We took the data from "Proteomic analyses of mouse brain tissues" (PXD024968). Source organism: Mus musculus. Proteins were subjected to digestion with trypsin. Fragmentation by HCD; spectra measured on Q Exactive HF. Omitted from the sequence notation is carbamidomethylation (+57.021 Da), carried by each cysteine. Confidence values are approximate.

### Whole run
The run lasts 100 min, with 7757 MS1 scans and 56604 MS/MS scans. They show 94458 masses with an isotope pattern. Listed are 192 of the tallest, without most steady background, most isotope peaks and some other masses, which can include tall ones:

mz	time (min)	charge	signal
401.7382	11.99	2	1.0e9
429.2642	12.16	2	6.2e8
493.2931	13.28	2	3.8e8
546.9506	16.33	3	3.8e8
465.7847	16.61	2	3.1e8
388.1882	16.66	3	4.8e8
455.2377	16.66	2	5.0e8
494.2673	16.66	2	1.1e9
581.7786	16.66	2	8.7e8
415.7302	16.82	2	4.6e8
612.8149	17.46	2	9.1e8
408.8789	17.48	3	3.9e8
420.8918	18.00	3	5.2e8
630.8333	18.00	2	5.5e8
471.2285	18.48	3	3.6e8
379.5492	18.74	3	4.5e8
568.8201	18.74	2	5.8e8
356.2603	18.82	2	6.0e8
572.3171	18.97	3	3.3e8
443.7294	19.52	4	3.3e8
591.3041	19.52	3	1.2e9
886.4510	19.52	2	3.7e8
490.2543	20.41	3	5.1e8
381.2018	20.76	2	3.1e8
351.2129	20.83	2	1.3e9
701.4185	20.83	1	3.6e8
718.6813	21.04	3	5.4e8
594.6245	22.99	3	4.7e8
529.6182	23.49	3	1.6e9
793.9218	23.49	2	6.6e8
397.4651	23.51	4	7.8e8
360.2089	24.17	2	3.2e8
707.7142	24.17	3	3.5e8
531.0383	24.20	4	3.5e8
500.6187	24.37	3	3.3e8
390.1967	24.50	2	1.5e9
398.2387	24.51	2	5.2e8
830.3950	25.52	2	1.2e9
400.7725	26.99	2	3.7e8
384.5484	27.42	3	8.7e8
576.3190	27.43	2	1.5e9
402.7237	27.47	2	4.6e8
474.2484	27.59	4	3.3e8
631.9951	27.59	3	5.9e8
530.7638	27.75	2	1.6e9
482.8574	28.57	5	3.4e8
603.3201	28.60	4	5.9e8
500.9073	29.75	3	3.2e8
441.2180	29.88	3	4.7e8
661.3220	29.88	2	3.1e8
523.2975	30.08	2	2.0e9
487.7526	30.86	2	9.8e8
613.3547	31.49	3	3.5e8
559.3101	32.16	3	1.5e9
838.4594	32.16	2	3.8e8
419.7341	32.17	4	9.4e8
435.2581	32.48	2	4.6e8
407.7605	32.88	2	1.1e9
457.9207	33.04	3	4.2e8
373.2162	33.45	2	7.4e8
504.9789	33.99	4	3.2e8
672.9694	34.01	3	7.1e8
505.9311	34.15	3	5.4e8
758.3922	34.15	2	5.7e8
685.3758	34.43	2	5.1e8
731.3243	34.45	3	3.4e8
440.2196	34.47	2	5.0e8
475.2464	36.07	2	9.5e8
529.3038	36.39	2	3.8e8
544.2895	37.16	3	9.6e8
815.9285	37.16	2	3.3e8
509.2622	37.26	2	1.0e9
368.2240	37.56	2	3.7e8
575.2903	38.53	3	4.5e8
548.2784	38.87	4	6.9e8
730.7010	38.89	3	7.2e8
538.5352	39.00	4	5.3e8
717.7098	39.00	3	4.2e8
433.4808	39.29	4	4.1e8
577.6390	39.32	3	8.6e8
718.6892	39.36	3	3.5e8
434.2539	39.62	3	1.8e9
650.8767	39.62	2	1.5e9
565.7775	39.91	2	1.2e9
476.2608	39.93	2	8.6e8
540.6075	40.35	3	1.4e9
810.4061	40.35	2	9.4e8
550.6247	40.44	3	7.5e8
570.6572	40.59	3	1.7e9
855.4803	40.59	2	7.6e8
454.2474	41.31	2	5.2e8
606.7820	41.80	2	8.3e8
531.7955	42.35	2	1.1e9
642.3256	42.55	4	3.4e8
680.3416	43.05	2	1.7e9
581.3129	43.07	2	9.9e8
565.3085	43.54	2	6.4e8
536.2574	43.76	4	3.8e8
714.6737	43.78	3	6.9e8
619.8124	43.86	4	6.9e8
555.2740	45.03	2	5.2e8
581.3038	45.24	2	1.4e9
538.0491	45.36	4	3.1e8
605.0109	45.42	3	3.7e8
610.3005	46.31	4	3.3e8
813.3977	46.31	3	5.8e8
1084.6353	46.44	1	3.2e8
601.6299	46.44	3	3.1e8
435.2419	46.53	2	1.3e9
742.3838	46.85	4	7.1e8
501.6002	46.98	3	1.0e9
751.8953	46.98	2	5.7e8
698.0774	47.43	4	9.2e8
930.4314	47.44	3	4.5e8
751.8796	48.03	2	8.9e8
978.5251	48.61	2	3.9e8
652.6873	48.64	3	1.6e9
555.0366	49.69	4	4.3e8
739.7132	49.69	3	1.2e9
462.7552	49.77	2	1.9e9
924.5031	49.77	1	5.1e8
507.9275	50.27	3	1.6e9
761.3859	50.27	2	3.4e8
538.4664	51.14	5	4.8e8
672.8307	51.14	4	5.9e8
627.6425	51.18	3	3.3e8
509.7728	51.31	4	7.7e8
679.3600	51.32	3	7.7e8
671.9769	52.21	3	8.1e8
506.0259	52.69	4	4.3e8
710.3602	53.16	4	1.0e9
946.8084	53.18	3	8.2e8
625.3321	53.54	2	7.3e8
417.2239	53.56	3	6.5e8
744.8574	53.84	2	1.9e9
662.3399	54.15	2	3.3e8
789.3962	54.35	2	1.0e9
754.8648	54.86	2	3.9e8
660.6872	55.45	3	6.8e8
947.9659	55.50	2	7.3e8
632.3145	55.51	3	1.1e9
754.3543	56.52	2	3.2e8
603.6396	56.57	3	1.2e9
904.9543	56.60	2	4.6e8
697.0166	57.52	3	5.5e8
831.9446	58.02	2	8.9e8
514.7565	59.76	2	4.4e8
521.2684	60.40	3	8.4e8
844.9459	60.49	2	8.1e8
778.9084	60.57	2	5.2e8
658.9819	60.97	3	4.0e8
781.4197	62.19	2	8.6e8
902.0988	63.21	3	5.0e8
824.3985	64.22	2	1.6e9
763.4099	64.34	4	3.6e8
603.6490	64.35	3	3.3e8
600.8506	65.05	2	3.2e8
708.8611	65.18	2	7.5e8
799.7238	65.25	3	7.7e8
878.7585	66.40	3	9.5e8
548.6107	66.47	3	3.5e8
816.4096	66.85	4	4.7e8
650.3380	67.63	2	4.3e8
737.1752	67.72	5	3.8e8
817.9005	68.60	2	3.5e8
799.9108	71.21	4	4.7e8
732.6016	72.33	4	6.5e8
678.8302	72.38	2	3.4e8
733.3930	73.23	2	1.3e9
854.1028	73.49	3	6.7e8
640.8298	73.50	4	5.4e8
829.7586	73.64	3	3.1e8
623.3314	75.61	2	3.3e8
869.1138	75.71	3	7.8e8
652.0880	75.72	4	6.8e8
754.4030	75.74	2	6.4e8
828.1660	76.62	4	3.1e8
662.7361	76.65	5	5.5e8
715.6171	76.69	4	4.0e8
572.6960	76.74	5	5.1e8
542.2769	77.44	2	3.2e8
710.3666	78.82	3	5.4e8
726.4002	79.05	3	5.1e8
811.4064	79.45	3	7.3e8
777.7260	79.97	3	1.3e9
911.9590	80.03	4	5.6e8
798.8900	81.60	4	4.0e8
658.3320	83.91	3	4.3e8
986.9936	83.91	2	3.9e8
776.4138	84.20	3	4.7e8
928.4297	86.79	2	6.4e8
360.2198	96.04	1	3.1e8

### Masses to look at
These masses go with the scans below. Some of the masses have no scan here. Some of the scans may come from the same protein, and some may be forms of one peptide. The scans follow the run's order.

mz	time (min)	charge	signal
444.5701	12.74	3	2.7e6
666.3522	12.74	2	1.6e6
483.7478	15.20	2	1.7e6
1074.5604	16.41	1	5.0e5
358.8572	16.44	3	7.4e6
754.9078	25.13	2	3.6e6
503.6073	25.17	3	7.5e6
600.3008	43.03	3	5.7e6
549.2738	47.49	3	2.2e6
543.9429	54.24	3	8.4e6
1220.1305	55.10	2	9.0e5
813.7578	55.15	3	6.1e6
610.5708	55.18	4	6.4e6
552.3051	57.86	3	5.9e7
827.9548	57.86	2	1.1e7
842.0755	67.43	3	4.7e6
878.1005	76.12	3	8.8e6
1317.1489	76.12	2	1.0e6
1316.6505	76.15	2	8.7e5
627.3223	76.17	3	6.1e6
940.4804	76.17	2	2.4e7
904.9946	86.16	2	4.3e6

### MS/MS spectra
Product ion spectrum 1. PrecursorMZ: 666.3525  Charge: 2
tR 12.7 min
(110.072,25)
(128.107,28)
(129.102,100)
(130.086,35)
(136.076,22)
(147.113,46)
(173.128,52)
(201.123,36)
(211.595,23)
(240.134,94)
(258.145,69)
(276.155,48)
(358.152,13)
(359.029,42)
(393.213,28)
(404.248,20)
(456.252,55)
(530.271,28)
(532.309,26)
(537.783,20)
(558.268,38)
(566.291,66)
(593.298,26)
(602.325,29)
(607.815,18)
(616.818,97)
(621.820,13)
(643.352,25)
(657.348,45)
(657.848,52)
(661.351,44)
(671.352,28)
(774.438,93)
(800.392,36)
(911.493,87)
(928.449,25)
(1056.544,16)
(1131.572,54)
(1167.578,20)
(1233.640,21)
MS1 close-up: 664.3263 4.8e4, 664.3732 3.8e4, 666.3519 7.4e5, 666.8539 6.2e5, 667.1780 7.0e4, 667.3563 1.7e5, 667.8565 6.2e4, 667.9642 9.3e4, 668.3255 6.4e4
Proposed peptide: VTGYHLEQKEK
Probability correct: 0.99
Source protein: Titin (Ttn, A2ASS6)
Fragment matches:
m/z 110.072: immonium H
m/z 129.102: y1-H2O
m/z 130.086: y1-NH3
m/z 136.076: immonium Y
m/z 147.113: y1
m/z 173.128: a2
m/z 201.123: b2
m/z 240.134: b3-H2O
m/z 258.145: b3
m/z 276.155: y2
m/z 358.152: internal-GYH
m/z 404.248: y3
m/z 456.252: y7²⁺
m/z 530.271: a5
m/z 532.309: y4
m/z 537.783: y8²⁺
m/z 558.268: b5
m/z 566.291: y9²⁺
m/z 593.298: b10²⁺
m/z 607.815: y10-H2O²⁺
m/z 616.818: y10²⁺
m/z 643.352: a6
m/z 657.348: parent-H2O²⁺
m/z 657.848: parent-H2O²⁺+i
m/z 661.351: y5
m/z 671.352: b6
m/z 774.438: y6
m/z 800.392: b7
m/z 911.493: y7
m/z 928.449: b8
m/z 1056.544: b9
m/z 1131.572: y9
m/z 1167.578: b10-H2O

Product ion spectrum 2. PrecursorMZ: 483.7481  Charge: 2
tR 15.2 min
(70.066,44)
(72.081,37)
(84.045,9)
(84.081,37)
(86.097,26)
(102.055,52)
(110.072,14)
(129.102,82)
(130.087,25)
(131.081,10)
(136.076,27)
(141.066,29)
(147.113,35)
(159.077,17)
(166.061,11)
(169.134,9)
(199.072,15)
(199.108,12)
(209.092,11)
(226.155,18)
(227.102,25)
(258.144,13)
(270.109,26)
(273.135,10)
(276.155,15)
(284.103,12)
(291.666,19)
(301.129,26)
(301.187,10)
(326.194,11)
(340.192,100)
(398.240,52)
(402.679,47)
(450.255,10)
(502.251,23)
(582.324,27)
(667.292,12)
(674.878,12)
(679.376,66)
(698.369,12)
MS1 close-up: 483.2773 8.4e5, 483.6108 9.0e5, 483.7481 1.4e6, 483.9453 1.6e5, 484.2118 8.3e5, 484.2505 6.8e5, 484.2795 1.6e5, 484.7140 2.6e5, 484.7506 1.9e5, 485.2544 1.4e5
Proposed peptide: ASEPPSPPGK
Probability correct: 0.99
Source protein: Titin (Ttn, A2ASS6)
Fragment matches:
m/z 70.066: immonium P
m/z 84.045: immonium E-H2O
m/z 84.081: immonium K-NH3
m/z 102.055: immonium E
m/z 129.102: y1-H2O
m/z 130.087: y1-NH3
m/z 131.081: a2
m/z 141.066: b2-H2O
m/z 147.113: y1
m/z 159.077: b2
m/z 199.108: internal-EP-CO
m/z 209.092: internal-EP-H2O
m/z 227.102: internal-EP
m/z 270.109: b3-H2O
m/z 291.666: y6²⁺
m/z 301.187: y3
m/z 340.192: y7²⁺
m/z 398.240: y4
m/z 582.324: y6
m/z 679.376: y7

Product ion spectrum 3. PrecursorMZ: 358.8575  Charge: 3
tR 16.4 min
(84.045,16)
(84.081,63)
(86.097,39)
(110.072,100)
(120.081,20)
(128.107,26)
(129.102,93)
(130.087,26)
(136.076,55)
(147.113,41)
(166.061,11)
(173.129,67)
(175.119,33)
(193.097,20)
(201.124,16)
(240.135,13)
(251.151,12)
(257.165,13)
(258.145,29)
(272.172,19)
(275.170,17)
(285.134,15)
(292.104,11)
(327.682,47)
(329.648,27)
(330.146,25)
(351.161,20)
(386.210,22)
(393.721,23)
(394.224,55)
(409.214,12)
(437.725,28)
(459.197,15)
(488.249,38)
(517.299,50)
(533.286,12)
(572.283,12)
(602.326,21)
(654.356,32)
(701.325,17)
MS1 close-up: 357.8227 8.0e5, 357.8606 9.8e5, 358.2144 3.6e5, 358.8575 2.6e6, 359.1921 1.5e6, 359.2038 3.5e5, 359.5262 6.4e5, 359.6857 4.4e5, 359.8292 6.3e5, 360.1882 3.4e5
Relative to scan 1, the neutral mass is about 257.14 Da lighter. Recurring here: scan 1's b2, b3 and y1. Moved by the same mass, divided by the ion's charge: scan 1's y4 to 275.170 (y2 here), y6 to 517.299 (y4 here), y7 to 654.356 (y5 here), y7²⁺ to 327.682 (y5²⁺ here), y8²⁺ to 409.214 (y6²⁺ here).
Proposed peptide: VTGYHLEQK
Probability correct: 0.99
Source protein: Titin (Ttn, A2ASS6)
Fragment matches:
m/z 84.045: immonium E-H2O
m/z 84.081: immonium K-NH3
m/z 86.097: immonium L/I
m/z 110.072: immonium H
m/z 129.102: y1-H2O
m/z 130.087: y1-NH3
m/z 136.076: immonium Y
m/z 147.113: y1
m/z 173.129: a2
m/z 201.124: b2
m/z 240.135: b3-H2O
m/z 251.151: internal-HL
m/z 258.145: b3
m/z 275.170: y2
m/z 327.682: y5²⁺
m/z 409.214: y6²⁺
m/z 437.725: y7²⁺
m/z 459.197: internal-TGYH
m/z 488.249: y8²⁺
m/z 517.299: y4
m/z 654.356: y5

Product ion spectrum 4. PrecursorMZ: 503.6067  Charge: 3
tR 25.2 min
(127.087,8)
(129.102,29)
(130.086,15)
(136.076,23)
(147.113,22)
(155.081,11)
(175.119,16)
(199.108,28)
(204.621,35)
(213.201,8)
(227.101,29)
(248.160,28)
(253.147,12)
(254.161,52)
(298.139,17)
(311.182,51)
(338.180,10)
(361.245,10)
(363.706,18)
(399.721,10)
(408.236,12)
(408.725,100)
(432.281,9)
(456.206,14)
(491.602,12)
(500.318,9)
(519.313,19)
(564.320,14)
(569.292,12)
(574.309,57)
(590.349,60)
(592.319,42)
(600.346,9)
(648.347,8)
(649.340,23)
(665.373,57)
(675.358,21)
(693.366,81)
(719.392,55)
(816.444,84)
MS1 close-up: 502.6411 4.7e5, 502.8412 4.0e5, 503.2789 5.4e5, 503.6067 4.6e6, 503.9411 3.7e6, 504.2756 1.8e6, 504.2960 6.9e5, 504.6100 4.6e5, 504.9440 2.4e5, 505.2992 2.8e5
Proposed peptide: RPGPPSTPEASAITK
Probability correct: 0.99
Source protein: Titin (Ttn, A2ASS6)
Fragment matches:
m/z 127.087: internal-PG-CO
m/z 129.102: y1-H2O
m/z 130.086: y1-NH3
m/z 147.113: y1
m/z 155.081: internal-PG
m/z 199.108: internal-TP
m/z 204.621: b4²⁺
m/z 227.101: internal-PE
m/z 248.160: y2
m/z 253.147: b5²⁺
m/z 254.161: b2
m/z 298.139: internal-PEA
m/z 311.182: b3
m/z 338.180: b7-H2O²⁺
m/z 361.245: y3
m/z 399.721: y8-H2O²⁺
m/z 408.236: b4
m/z 408.725: y8²⁺
m/z 432.281: y4
m/z 456.206: internal-PEASA
m/z 519.313: y5
m/z 564.320: a6
m/z 569.292: internal-PEASAI
m/z 574.309: b6-H2O
m/z 590.349: y6
m/z 592.319: b6
m/z 665.373: a7
m/z 675.358: b7-H2O
m/z 693.366: b7
m/z 719.392: y7
m/z 816.444: y8

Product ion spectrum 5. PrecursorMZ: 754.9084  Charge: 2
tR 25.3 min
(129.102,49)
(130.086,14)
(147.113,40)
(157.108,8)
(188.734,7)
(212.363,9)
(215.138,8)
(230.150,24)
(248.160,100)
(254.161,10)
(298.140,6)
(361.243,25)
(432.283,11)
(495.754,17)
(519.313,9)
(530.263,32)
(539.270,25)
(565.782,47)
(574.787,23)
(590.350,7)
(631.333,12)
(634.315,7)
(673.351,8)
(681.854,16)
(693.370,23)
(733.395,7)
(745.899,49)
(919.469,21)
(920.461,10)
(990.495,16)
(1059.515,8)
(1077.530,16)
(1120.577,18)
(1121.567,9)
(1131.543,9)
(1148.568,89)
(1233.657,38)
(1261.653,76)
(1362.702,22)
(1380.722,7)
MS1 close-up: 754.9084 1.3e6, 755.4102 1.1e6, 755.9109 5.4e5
Same neutral mass as scan 4, in a different charge state and at about the same time. The peaks in common include that scan's b2, b7, y1, y2, y3, y4, y5 and y6.
Proposed peptide: RPGPPSTPEASAITK
Probability correct: 0.99
Source protein: Titin (Ttn, A2ASS6)
Fragment matches:
m/z 129.102: y1-H2O
m/z 130.086: y1-NH3
m/z 147.113: y1
m/z 215.138: internal-IT
m/z 230.150: y2-H2O
m/z 248.160: y2
m/z 254.161: b2
m/z 298.140: internal-PEA
m/z 361.243: y3
m/z 432.283: y4
m/z 495.754: b10²⁺
m/z 519.313: y5
m/z 530.263: b11-H2O²⁺
m/z 539.270: b11²⁺
m/z 565.782: b12-H2O²⁺
m/z 574.787: b12²⁺
m/z 590.350: y6
m/z 631.333: b13²⁺
m/z 681.854: b14²⁺
m/z 693.370: b7
m/z 745.899: parent-H2O²⁺
m/z 919.469: b9
m/z 990.495: b10
m/z 1059.515: b11-H2O
m/z 1077.530: b11
m/z 1120.577: a12
m/z 1131.543: b12-NH3
m/z 1148.568: b12
m/z 1233.657: a13
m/z 1261.653: b13
m/z 1362.702: b14

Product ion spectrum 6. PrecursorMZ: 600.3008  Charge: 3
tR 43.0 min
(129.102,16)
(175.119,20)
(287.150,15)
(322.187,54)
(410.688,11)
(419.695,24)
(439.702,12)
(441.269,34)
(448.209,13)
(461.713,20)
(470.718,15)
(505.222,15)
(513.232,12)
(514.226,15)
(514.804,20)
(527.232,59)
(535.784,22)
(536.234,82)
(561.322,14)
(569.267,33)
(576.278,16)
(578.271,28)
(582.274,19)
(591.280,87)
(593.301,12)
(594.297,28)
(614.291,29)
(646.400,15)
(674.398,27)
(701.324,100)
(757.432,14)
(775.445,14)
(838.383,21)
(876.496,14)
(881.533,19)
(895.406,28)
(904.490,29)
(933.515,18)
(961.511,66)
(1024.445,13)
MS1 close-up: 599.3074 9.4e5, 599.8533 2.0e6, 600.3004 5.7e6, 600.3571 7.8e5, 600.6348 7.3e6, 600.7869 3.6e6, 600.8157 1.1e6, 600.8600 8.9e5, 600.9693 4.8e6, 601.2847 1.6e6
Proposed peptide: FRVTGLTEGHSYEFR
Probability correct: 0.99
Source protein: Titin (Ttn, A2ASS6)
Fragment matches:
m/z 175.119: y1
m/z 287.150: b2-NH3
m/z 322.187: y2
m/z 410.688: y6-H2O²⁺
m/z 419.695: y6²⁺
m/z 448.209: y7²⁺
m/z 593.301: b11²⁺
m/z 594.297: parent-H2O³⁺
m/z 614.291: y4
m/z 646.400: a6
m/z 674.398: b6
m/z 701.324: y5
m/z 757.432: b7-H2O
m/z 775.445: b7
m/z 838.383: y6
m/z 876.496: a8
m/z 895.406: y7
m/z 904.490: b8
m/z 933.515: a9
m/z 961.511: b9
m/z 1024.445: y8

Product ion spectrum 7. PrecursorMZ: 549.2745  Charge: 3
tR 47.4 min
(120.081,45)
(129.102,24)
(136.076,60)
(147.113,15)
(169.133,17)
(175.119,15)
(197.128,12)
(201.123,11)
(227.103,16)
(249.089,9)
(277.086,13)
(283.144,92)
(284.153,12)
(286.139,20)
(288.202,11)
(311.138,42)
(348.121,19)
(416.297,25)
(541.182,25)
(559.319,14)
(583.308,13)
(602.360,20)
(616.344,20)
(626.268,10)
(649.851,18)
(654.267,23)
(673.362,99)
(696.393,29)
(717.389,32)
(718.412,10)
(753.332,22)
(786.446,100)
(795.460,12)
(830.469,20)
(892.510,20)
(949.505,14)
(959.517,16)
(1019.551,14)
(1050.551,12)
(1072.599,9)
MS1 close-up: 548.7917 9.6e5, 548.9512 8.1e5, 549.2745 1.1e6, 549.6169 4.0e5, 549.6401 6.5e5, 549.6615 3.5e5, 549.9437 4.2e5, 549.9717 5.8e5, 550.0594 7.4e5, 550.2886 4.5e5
Proposed peptide: M(ox)EAPEIELDADLRK
Probability correct: 0.99
Source protein: Titin (Ttn, A2ASS6)
Fragment matches:
m/z 129.102: y1-H2O
m/z 147.113: y1
m/z 249.089: a2
m/z 277.086: b2
m/z 348.121: b3
m/z 416.297: y3
m/z 602.360: y5
m/z 649.851: y11²⁺
m/z 717.389: y6
m/z 830.469: y7
m/z 959.517: y8
m/z 1072.599: y9
Another precursor seems to contribute: CNEHLVPVLTYTAK [z=3] - b4 541.182, y5 583.308, b5 654.267, y6 696.393, b6 753.332, y7 795.460, y8 892.510

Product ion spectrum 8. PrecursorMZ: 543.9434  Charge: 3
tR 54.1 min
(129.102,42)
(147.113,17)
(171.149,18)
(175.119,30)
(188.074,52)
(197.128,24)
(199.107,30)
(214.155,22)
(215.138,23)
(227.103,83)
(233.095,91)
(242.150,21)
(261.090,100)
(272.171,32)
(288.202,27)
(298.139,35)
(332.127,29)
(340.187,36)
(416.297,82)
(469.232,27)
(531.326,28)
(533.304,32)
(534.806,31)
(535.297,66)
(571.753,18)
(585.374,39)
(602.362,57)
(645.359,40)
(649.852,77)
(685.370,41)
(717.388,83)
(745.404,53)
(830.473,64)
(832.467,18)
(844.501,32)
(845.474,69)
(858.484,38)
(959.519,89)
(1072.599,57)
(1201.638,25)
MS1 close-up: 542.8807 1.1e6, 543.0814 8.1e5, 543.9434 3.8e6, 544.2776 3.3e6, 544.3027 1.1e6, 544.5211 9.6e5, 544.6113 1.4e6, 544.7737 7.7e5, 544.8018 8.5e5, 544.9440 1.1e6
Against scan 7, this peptide measures about 15.99 Da lighter. Recurring here: scan 7's y1, y3, y5, y6, y7, y8, y9 and y11²⁺. Moved by the same mass: scan 7's b2 to 261.090, b3 to 332.127.
Proposed peptide: MEAPEIELDADLRK
Probability correct: 0.99
Source protein: Titin (Ttn, A2ASS6)
Fragment matches:
m/z 129.102: y1-H2O
m/z 147.113: y1
m/z 199.107: internal-PE-CO
m/z 227.103: internal-PE
m/z 233.095: a2
m/z 261.090: b2
m/z 298.139: internal-EAP
m/z 332.127: b3
m/z 340.187: internal-PEI
m/z 416.297: y3
m/z 469.232: internal-PEIE
m/z 531.326: y4
m/z 602.362: y5
m/z 649.852: y11²⁺
m/z 685.370: y12²⁺
m/z 717.388: y6
m/z 830.473: y7
m/z 959.519: y8
m/z 1072.599: y9
m/z 1201.638: y10

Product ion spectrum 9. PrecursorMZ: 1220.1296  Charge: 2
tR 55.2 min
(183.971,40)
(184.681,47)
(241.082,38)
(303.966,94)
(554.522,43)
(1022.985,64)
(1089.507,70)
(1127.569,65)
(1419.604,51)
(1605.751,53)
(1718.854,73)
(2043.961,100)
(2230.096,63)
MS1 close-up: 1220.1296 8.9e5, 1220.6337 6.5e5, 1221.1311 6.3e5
Proposed peptide: GKPIPDIIWSKDGNELEETAAR
Probability correct: 0.60
Source protein: Titin (Ttn, A2ASS6), if the peptide is right
Fragment matches:
m/z 1089.507: y10
m/z 1127.569: y20²⁺
m/z 1605.751: y14
m/z 1718.854: y15
m/z 2043.961: y18

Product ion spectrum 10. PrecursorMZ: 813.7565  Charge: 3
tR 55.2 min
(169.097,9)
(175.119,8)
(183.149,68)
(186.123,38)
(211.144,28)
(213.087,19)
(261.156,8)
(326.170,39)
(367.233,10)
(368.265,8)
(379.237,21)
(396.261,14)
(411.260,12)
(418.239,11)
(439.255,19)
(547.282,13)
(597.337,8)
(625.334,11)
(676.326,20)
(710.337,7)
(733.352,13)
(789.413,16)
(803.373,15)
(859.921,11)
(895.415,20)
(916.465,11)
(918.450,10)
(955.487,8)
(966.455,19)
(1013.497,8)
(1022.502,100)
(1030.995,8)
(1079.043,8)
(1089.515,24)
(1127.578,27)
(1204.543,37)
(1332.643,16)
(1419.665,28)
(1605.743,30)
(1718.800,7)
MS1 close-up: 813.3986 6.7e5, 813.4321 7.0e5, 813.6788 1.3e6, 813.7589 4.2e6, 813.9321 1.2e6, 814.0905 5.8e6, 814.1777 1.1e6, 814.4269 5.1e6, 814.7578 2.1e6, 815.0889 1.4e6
Proposed peptide: GKPIPDIIWSKDGNELEETAAR
Probability correct: 0.99
Source protein: Titin (Ttn, A2ASS6)
Fragment matches:
m/z 169.097: b2-NH3
m/z 175.119: y1
m/z 183.149: internal-PI-CO
m/z 186.123: b2
m/z 211.144: internal-PI
m/z 213.087: internal-PD
m/z 326.170: internal-IPD
m/z 368.265: a4
m/z 379.237: b4-NH3
m/z 396.261: b4
m/z 418.239: y4
m/z 439.255: internal-IPDI
m/z 547.282: y5
m/z 625.334: internal-PDIIW
m/z 676.326: y6
m/z 710.337: y13²⁺
m/z 789.413: y7
m/z 803.373: y14²⁺
m/z 859.921: y15²⁺
m/z 916.465: y16²⁺
m/z 918.450: y8
m/z 1013.497: y18-H2O²⁺
m/z 1022.502: y18²⁺
m/z 1079.043: y19²⁺
m/z 1089.515: y10
m/z 1127.578: y20²⁺
m/z 1204.543: y11
m/z 1332.643: y12
m/z 1419.665: y13
m/z 1605.743: y14

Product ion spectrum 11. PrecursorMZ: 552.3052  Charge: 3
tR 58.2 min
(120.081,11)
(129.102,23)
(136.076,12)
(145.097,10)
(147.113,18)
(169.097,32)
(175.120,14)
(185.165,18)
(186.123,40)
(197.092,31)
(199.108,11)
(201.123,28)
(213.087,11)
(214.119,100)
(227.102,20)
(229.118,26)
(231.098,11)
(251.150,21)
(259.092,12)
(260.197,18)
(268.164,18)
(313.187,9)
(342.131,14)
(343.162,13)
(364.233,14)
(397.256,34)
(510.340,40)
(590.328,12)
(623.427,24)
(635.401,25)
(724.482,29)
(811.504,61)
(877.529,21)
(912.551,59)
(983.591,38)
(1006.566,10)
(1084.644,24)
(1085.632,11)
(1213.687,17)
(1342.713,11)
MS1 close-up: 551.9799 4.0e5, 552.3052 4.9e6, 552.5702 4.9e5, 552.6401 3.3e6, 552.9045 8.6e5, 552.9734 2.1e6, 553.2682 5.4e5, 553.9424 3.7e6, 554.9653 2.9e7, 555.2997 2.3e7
Proposed peptide: VNVEETATSTILHIK
Probability correct: 0.99
Source protein: Titin (Ttn, A2ASS6)
Fragment matches:
m/z 129.102: y1-H2O
m/z 147.113: y1
m/z 186.123: a2
m/z 197.092: b2-NH3
m/z 201.123: internal-VE-CO
m/z 213.087: internal-ET-H2O
m/z 214.119: b2
m/z 229.118: internal-VE
m/z 231.098: internal-ET
m/z 251.150: internal-LH
m/z 259.092: internal-EE
m/z 260.197: y2
m/z 313.187: b3
m/z 343.162: internal-NVE
m/z 364.233: internal-ILH
m/z 397.256: y3
m/z 510.340: y4
m/z 623.427: y5
m/z 811.504: y7
m/z 912.551: y8
m/z 983.591: y9
m/z 1084.644: y10
m/z 1213.687: y11
m/z 1342.713: y12

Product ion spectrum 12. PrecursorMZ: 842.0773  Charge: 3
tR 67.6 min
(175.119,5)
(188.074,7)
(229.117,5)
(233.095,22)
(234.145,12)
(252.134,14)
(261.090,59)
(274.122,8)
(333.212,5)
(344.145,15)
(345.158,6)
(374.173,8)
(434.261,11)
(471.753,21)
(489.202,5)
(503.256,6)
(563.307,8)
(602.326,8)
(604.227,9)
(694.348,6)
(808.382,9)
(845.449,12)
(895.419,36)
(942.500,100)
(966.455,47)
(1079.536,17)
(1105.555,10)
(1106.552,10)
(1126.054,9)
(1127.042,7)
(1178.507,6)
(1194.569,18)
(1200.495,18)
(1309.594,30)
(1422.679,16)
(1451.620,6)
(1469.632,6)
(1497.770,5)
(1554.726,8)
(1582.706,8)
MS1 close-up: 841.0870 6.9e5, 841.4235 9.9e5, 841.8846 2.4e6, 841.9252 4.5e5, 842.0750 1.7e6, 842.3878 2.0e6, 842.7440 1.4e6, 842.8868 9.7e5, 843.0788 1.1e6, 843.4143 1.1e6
Proposed peptide: ICAFNTEGVGEPATIPGSVVAQER, carrying a sodium ion in place of a proton (+21.982 Da) at an undetermined site
Probability correct: 0.40
Source protein: Titin (Ttn, A2ASS6), if the peptide is right
Fragment matches:
m/z 175.119: y1
m/z 252.134: y4²⁺
m/z 274.122: b2
m/z 345.158: b3
m/z 471.753: y9²⁺
m/z 503.256: y4
m/z 602.326: y5
m/z 845.449: y8
m/z 942.500: y9
m/z 1126.054: y22²⁺
m/z 1200.495: b11
m/z 1451.620: b14-H2O
m/z 1469.632: b14
m/z 1554.726: a15
m/z 1582.706: b15

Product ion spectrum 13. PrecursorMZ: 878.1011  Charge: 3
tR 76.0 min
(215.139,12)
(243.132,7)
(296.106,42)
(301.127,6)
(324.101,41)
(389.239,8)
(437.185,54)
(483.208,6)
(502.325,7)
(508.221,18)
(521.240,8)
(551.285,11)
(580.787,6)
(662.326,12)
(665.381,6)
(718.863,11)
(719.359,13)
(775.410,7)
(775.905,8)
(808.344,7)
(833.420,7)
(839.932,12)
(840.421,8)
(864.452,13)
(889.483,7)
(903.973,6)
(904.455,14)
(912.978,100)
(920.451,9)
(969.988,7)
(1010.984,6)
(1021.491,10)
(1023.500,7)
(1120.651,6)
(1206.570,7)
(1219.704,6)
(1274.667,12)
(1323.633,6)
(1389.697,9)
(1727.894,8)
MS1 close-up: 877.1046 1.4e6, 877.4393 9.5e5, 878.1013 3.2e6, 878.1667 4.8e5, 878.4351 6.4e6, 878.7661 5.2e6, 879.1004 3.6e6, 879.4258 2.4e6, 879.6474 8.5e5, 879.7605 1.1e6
Proposed peptide: CYLAWNPPLQDGGASISHYIIEK
Probability correct: 0.99
Source protein: Titin (Ttn, A2ASS6)
Fragment matches:
m/z 296.106: a2
m/z 301.127: internal-WN
m/z 324.101: b2
m/z 389.239: y3
m/z 437.185: b3
m/z 502.325: y4
m/z 508.221: b4
m/z 551.285: internal-PPLQD
m/z 665.381: y5
m/z 808.344: b6
m/z 864.452: y16²⁺
m/z 889.483: y7
m/z 903.973: y17-H2O²⁺
m/z 904.455: y17-NH3²⁺
m/z 912.978: y17²⁺
m/z 969.988: y18²⁺
m/z 1274.667: y12
m/z 1389.697: y13
m/z 1727.894: y16
Another precursor seems to contribute: ELEEISERLEEAGGATSAQIEMNK [z=3] - b2 243.132, y4 521.240, y7 833.420, y8 920.451, y9 1021.491, y12 1206.570

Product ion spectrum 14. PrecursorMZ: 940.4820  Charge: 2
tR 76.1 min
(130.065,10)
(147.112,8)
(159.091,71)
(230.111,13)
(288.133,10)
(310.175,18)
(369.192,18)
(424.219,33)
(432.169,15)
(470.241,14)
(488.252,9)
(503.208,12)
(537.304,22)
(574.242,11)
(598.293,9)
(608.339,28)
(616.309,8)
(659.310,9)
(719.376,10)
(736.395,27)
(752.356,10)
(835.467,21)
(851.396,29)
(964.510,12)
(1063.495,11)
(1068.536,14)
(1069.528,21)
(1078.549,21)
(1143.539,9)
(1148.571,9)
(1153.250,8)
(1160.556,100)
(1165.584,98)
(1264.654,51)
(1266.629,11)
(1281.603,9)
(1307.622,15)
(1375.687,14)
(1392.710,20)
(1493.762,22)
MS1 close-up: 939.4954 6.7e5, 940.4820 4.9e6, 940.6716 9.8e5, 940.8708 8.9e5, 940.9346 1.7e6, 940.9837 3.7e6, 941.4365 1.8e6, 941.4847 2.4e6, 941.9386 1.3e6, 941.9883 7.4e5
Proposed peptide: LSWTQVSNEVQALNYK
Probability correct: 0.99
Source protein: Titin (Ttn, A2ASS6)
Fragment matches:
m/z 147.112: y1
m/z 159.091: immonium W
m/z 230.111: internal-TQ
m/z 288.133: internal-WT
m/z 310.175: y2
m/z 369.192: b3-H2O
m/z 424.219: y3
m/z 470.241: b4-H2O
m/z 488.252: b4
m/z 537.304: y4
m/z 598.293: b5-H2O
m/z 608.339: y5
m/z 616.309: b5
m/z 719.376: y6-NH3
m/z 736.395: y6
m/z 835.467: y7
m/z 964.510: y8
m/z 1078.549: y9
m/z 1165.584: y10
m/z 1264.654: y11
m/z 1375.687: y12-NH3
m/z 1392.710: y12
m/z 1493.762: y13
Another precursor seems to contribute: NMWAAFPPDVGGNVDYK [z=2] - b3 432.169, b4 503.208, b5 574.242, y7 752.356, y11 1160.556, y12 1307.622

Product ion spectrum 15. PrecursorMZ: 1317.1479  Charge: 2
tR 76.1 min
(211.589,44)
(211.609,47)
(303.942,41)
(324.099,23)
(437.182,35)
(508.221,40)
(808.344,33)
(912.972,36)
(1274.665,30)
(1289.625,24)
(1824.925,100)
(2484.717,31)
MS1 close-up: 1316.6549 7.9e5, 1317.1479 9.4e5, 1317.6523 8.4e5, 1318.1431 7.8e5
Proposed peptide: CYLAWNPPLQDGGASISHYIIEK at M+1
Probability correct: 0.60
Source protein: Titin (Ttn, A2ASS6), if the peptide is right
Fragment matches:
m/z 324.099: b2
m/z 437.182: b3
m/z 508.221: b4
m/z 808.344: b6
m/z 912.972: y17²⁺
m/z 1274.665: y12
m/z 1824.925: y17

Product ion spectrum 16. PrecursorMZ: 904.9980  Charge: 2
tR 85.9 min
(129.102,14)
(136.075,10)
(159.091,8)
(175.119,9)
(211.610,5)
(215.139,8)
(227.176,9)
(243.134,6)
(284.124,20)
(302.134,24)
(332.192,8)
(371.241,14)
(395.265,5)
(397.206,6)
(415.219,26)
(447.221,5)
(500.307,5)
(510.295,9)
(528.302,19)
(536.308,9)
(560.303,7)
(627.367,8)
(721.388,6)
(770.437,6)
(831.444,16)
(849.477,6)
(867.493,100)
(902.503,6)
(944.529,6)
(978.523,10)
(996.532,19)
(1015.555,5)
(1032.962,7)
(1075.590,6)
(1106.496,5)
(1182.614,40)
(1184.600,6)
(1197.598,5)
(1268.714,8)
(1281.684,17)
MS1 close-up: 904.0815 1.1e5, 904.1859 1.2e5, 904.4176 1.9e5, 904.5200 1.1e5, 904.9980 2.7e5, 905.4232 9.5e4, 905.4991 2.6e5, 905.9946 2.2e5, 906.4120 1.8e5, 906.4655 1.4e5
Proposed peptide: DSVLLVWEPPIIDGGAK
Probability correct: 0.90
Source protein: Titin (Ttn, A2ASS6)
Fragment matches:
m/z 129.102: y1-H2O
m/z 159.091: immonium W
m/z 227.176: internal-LL
m/z 284.124: b3-H2O
m/z 302.134: b3
m/z 332.192: y4
m/z 397.206: b4-H2O
m/z 415.219: b4
m/z 447.221: y5
m/z 500.307: a5
m/z 510.295: b5-H2O
m/z 528.302: b5
m/z 536.308: internal-PPIID
m/z 560.303: y6
m/z 627.367: b6
m/z 770.437: y8
m/z 849.477: y9-H2O
m/z 867.493: y9
m/z 978.523: y10-H2O
m/z 996.532: y10
m/z 1182.614: y11
m/z 1281.684: y12

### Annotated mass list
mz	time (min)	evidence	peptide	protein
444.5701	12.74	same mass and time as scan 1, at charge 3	VTGYHLEQKEK	Ttn
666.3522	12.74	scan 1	VTGYHLEQKEK	Ttn
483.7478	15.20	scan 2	ASEPPSPPGK	Ttn
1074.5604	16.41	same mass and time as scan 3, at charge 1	VTGYHLEQK	Ttn
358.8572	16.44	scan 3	VTGYHLEQK	Ttn
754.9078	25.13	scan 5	RPGPPSTPEASAITK	Ttn
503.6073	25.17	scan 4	RPGPPSTPEASAITK	Ttn
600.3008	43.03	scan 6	FRVTGLTEGHSYEFR	Ttn
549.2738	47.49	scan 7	M(ox)EAPEIELDADLRK	Ttn
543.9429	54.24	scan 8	MEAPEIELDADLRK	Ttn
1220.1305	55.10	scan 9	GKPIPDIIWSKDGNELEETAAR (uncertain)	Ttn, if the peptide is right
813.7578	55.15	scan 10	GKPIPDIIWSKDGNELEETAAR	Ttn
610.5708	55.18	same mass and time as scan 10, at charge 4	GKPIPDIIWSKDGNELEETAAR	Ttn
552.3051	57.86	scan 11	VNVEETATSTILHIK	Ttn
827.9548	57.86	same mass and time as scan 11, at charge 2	VNVEETATSTILHIK	Ttn
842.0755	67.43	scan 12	ICAFNTEGVGEPATIPGSVVAQER with a sodium ion in place of a proton (+21.982 Da) (unlocalised) (only a guess)	Ttn, if the peptide is right
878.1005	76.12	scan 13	CYLAWNPPLQDGGASISHYIIEK	Ttn
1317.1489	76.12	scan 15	CYLAWNPPLQDGGASISHYIIEK at M+1 (uncertain)	Ttn, if the peptide is right
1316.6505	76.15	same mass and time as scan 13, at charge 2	CYLAWNPPLQDGGASISHYIIEK	Ttn
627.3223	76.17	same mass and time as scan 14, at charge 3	LSWTQVSNEVQALNYK	Ttn
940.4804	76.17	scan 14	LSWTQVSNEVQALNYK	Ttn
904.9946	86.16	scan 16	DSVLLVWEPPIIDGGAK	Ttn

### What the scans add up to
- Scans 1, 2, 3, 4, 5, 6, 7, 8, 10, 11, 13, 14 and 16: 11 peptides of Titin (Ttn, A2ASS6). These scans cover residues 25919-25935, 25998-26007, 26147-26161, 26325-26335, 26522-26543, 26608-26630, 26636-26651, 26690-26704, 26750-26764 and 26891-26904 of its 35213 residues. Scans 9, 12 and 15 may belong here too.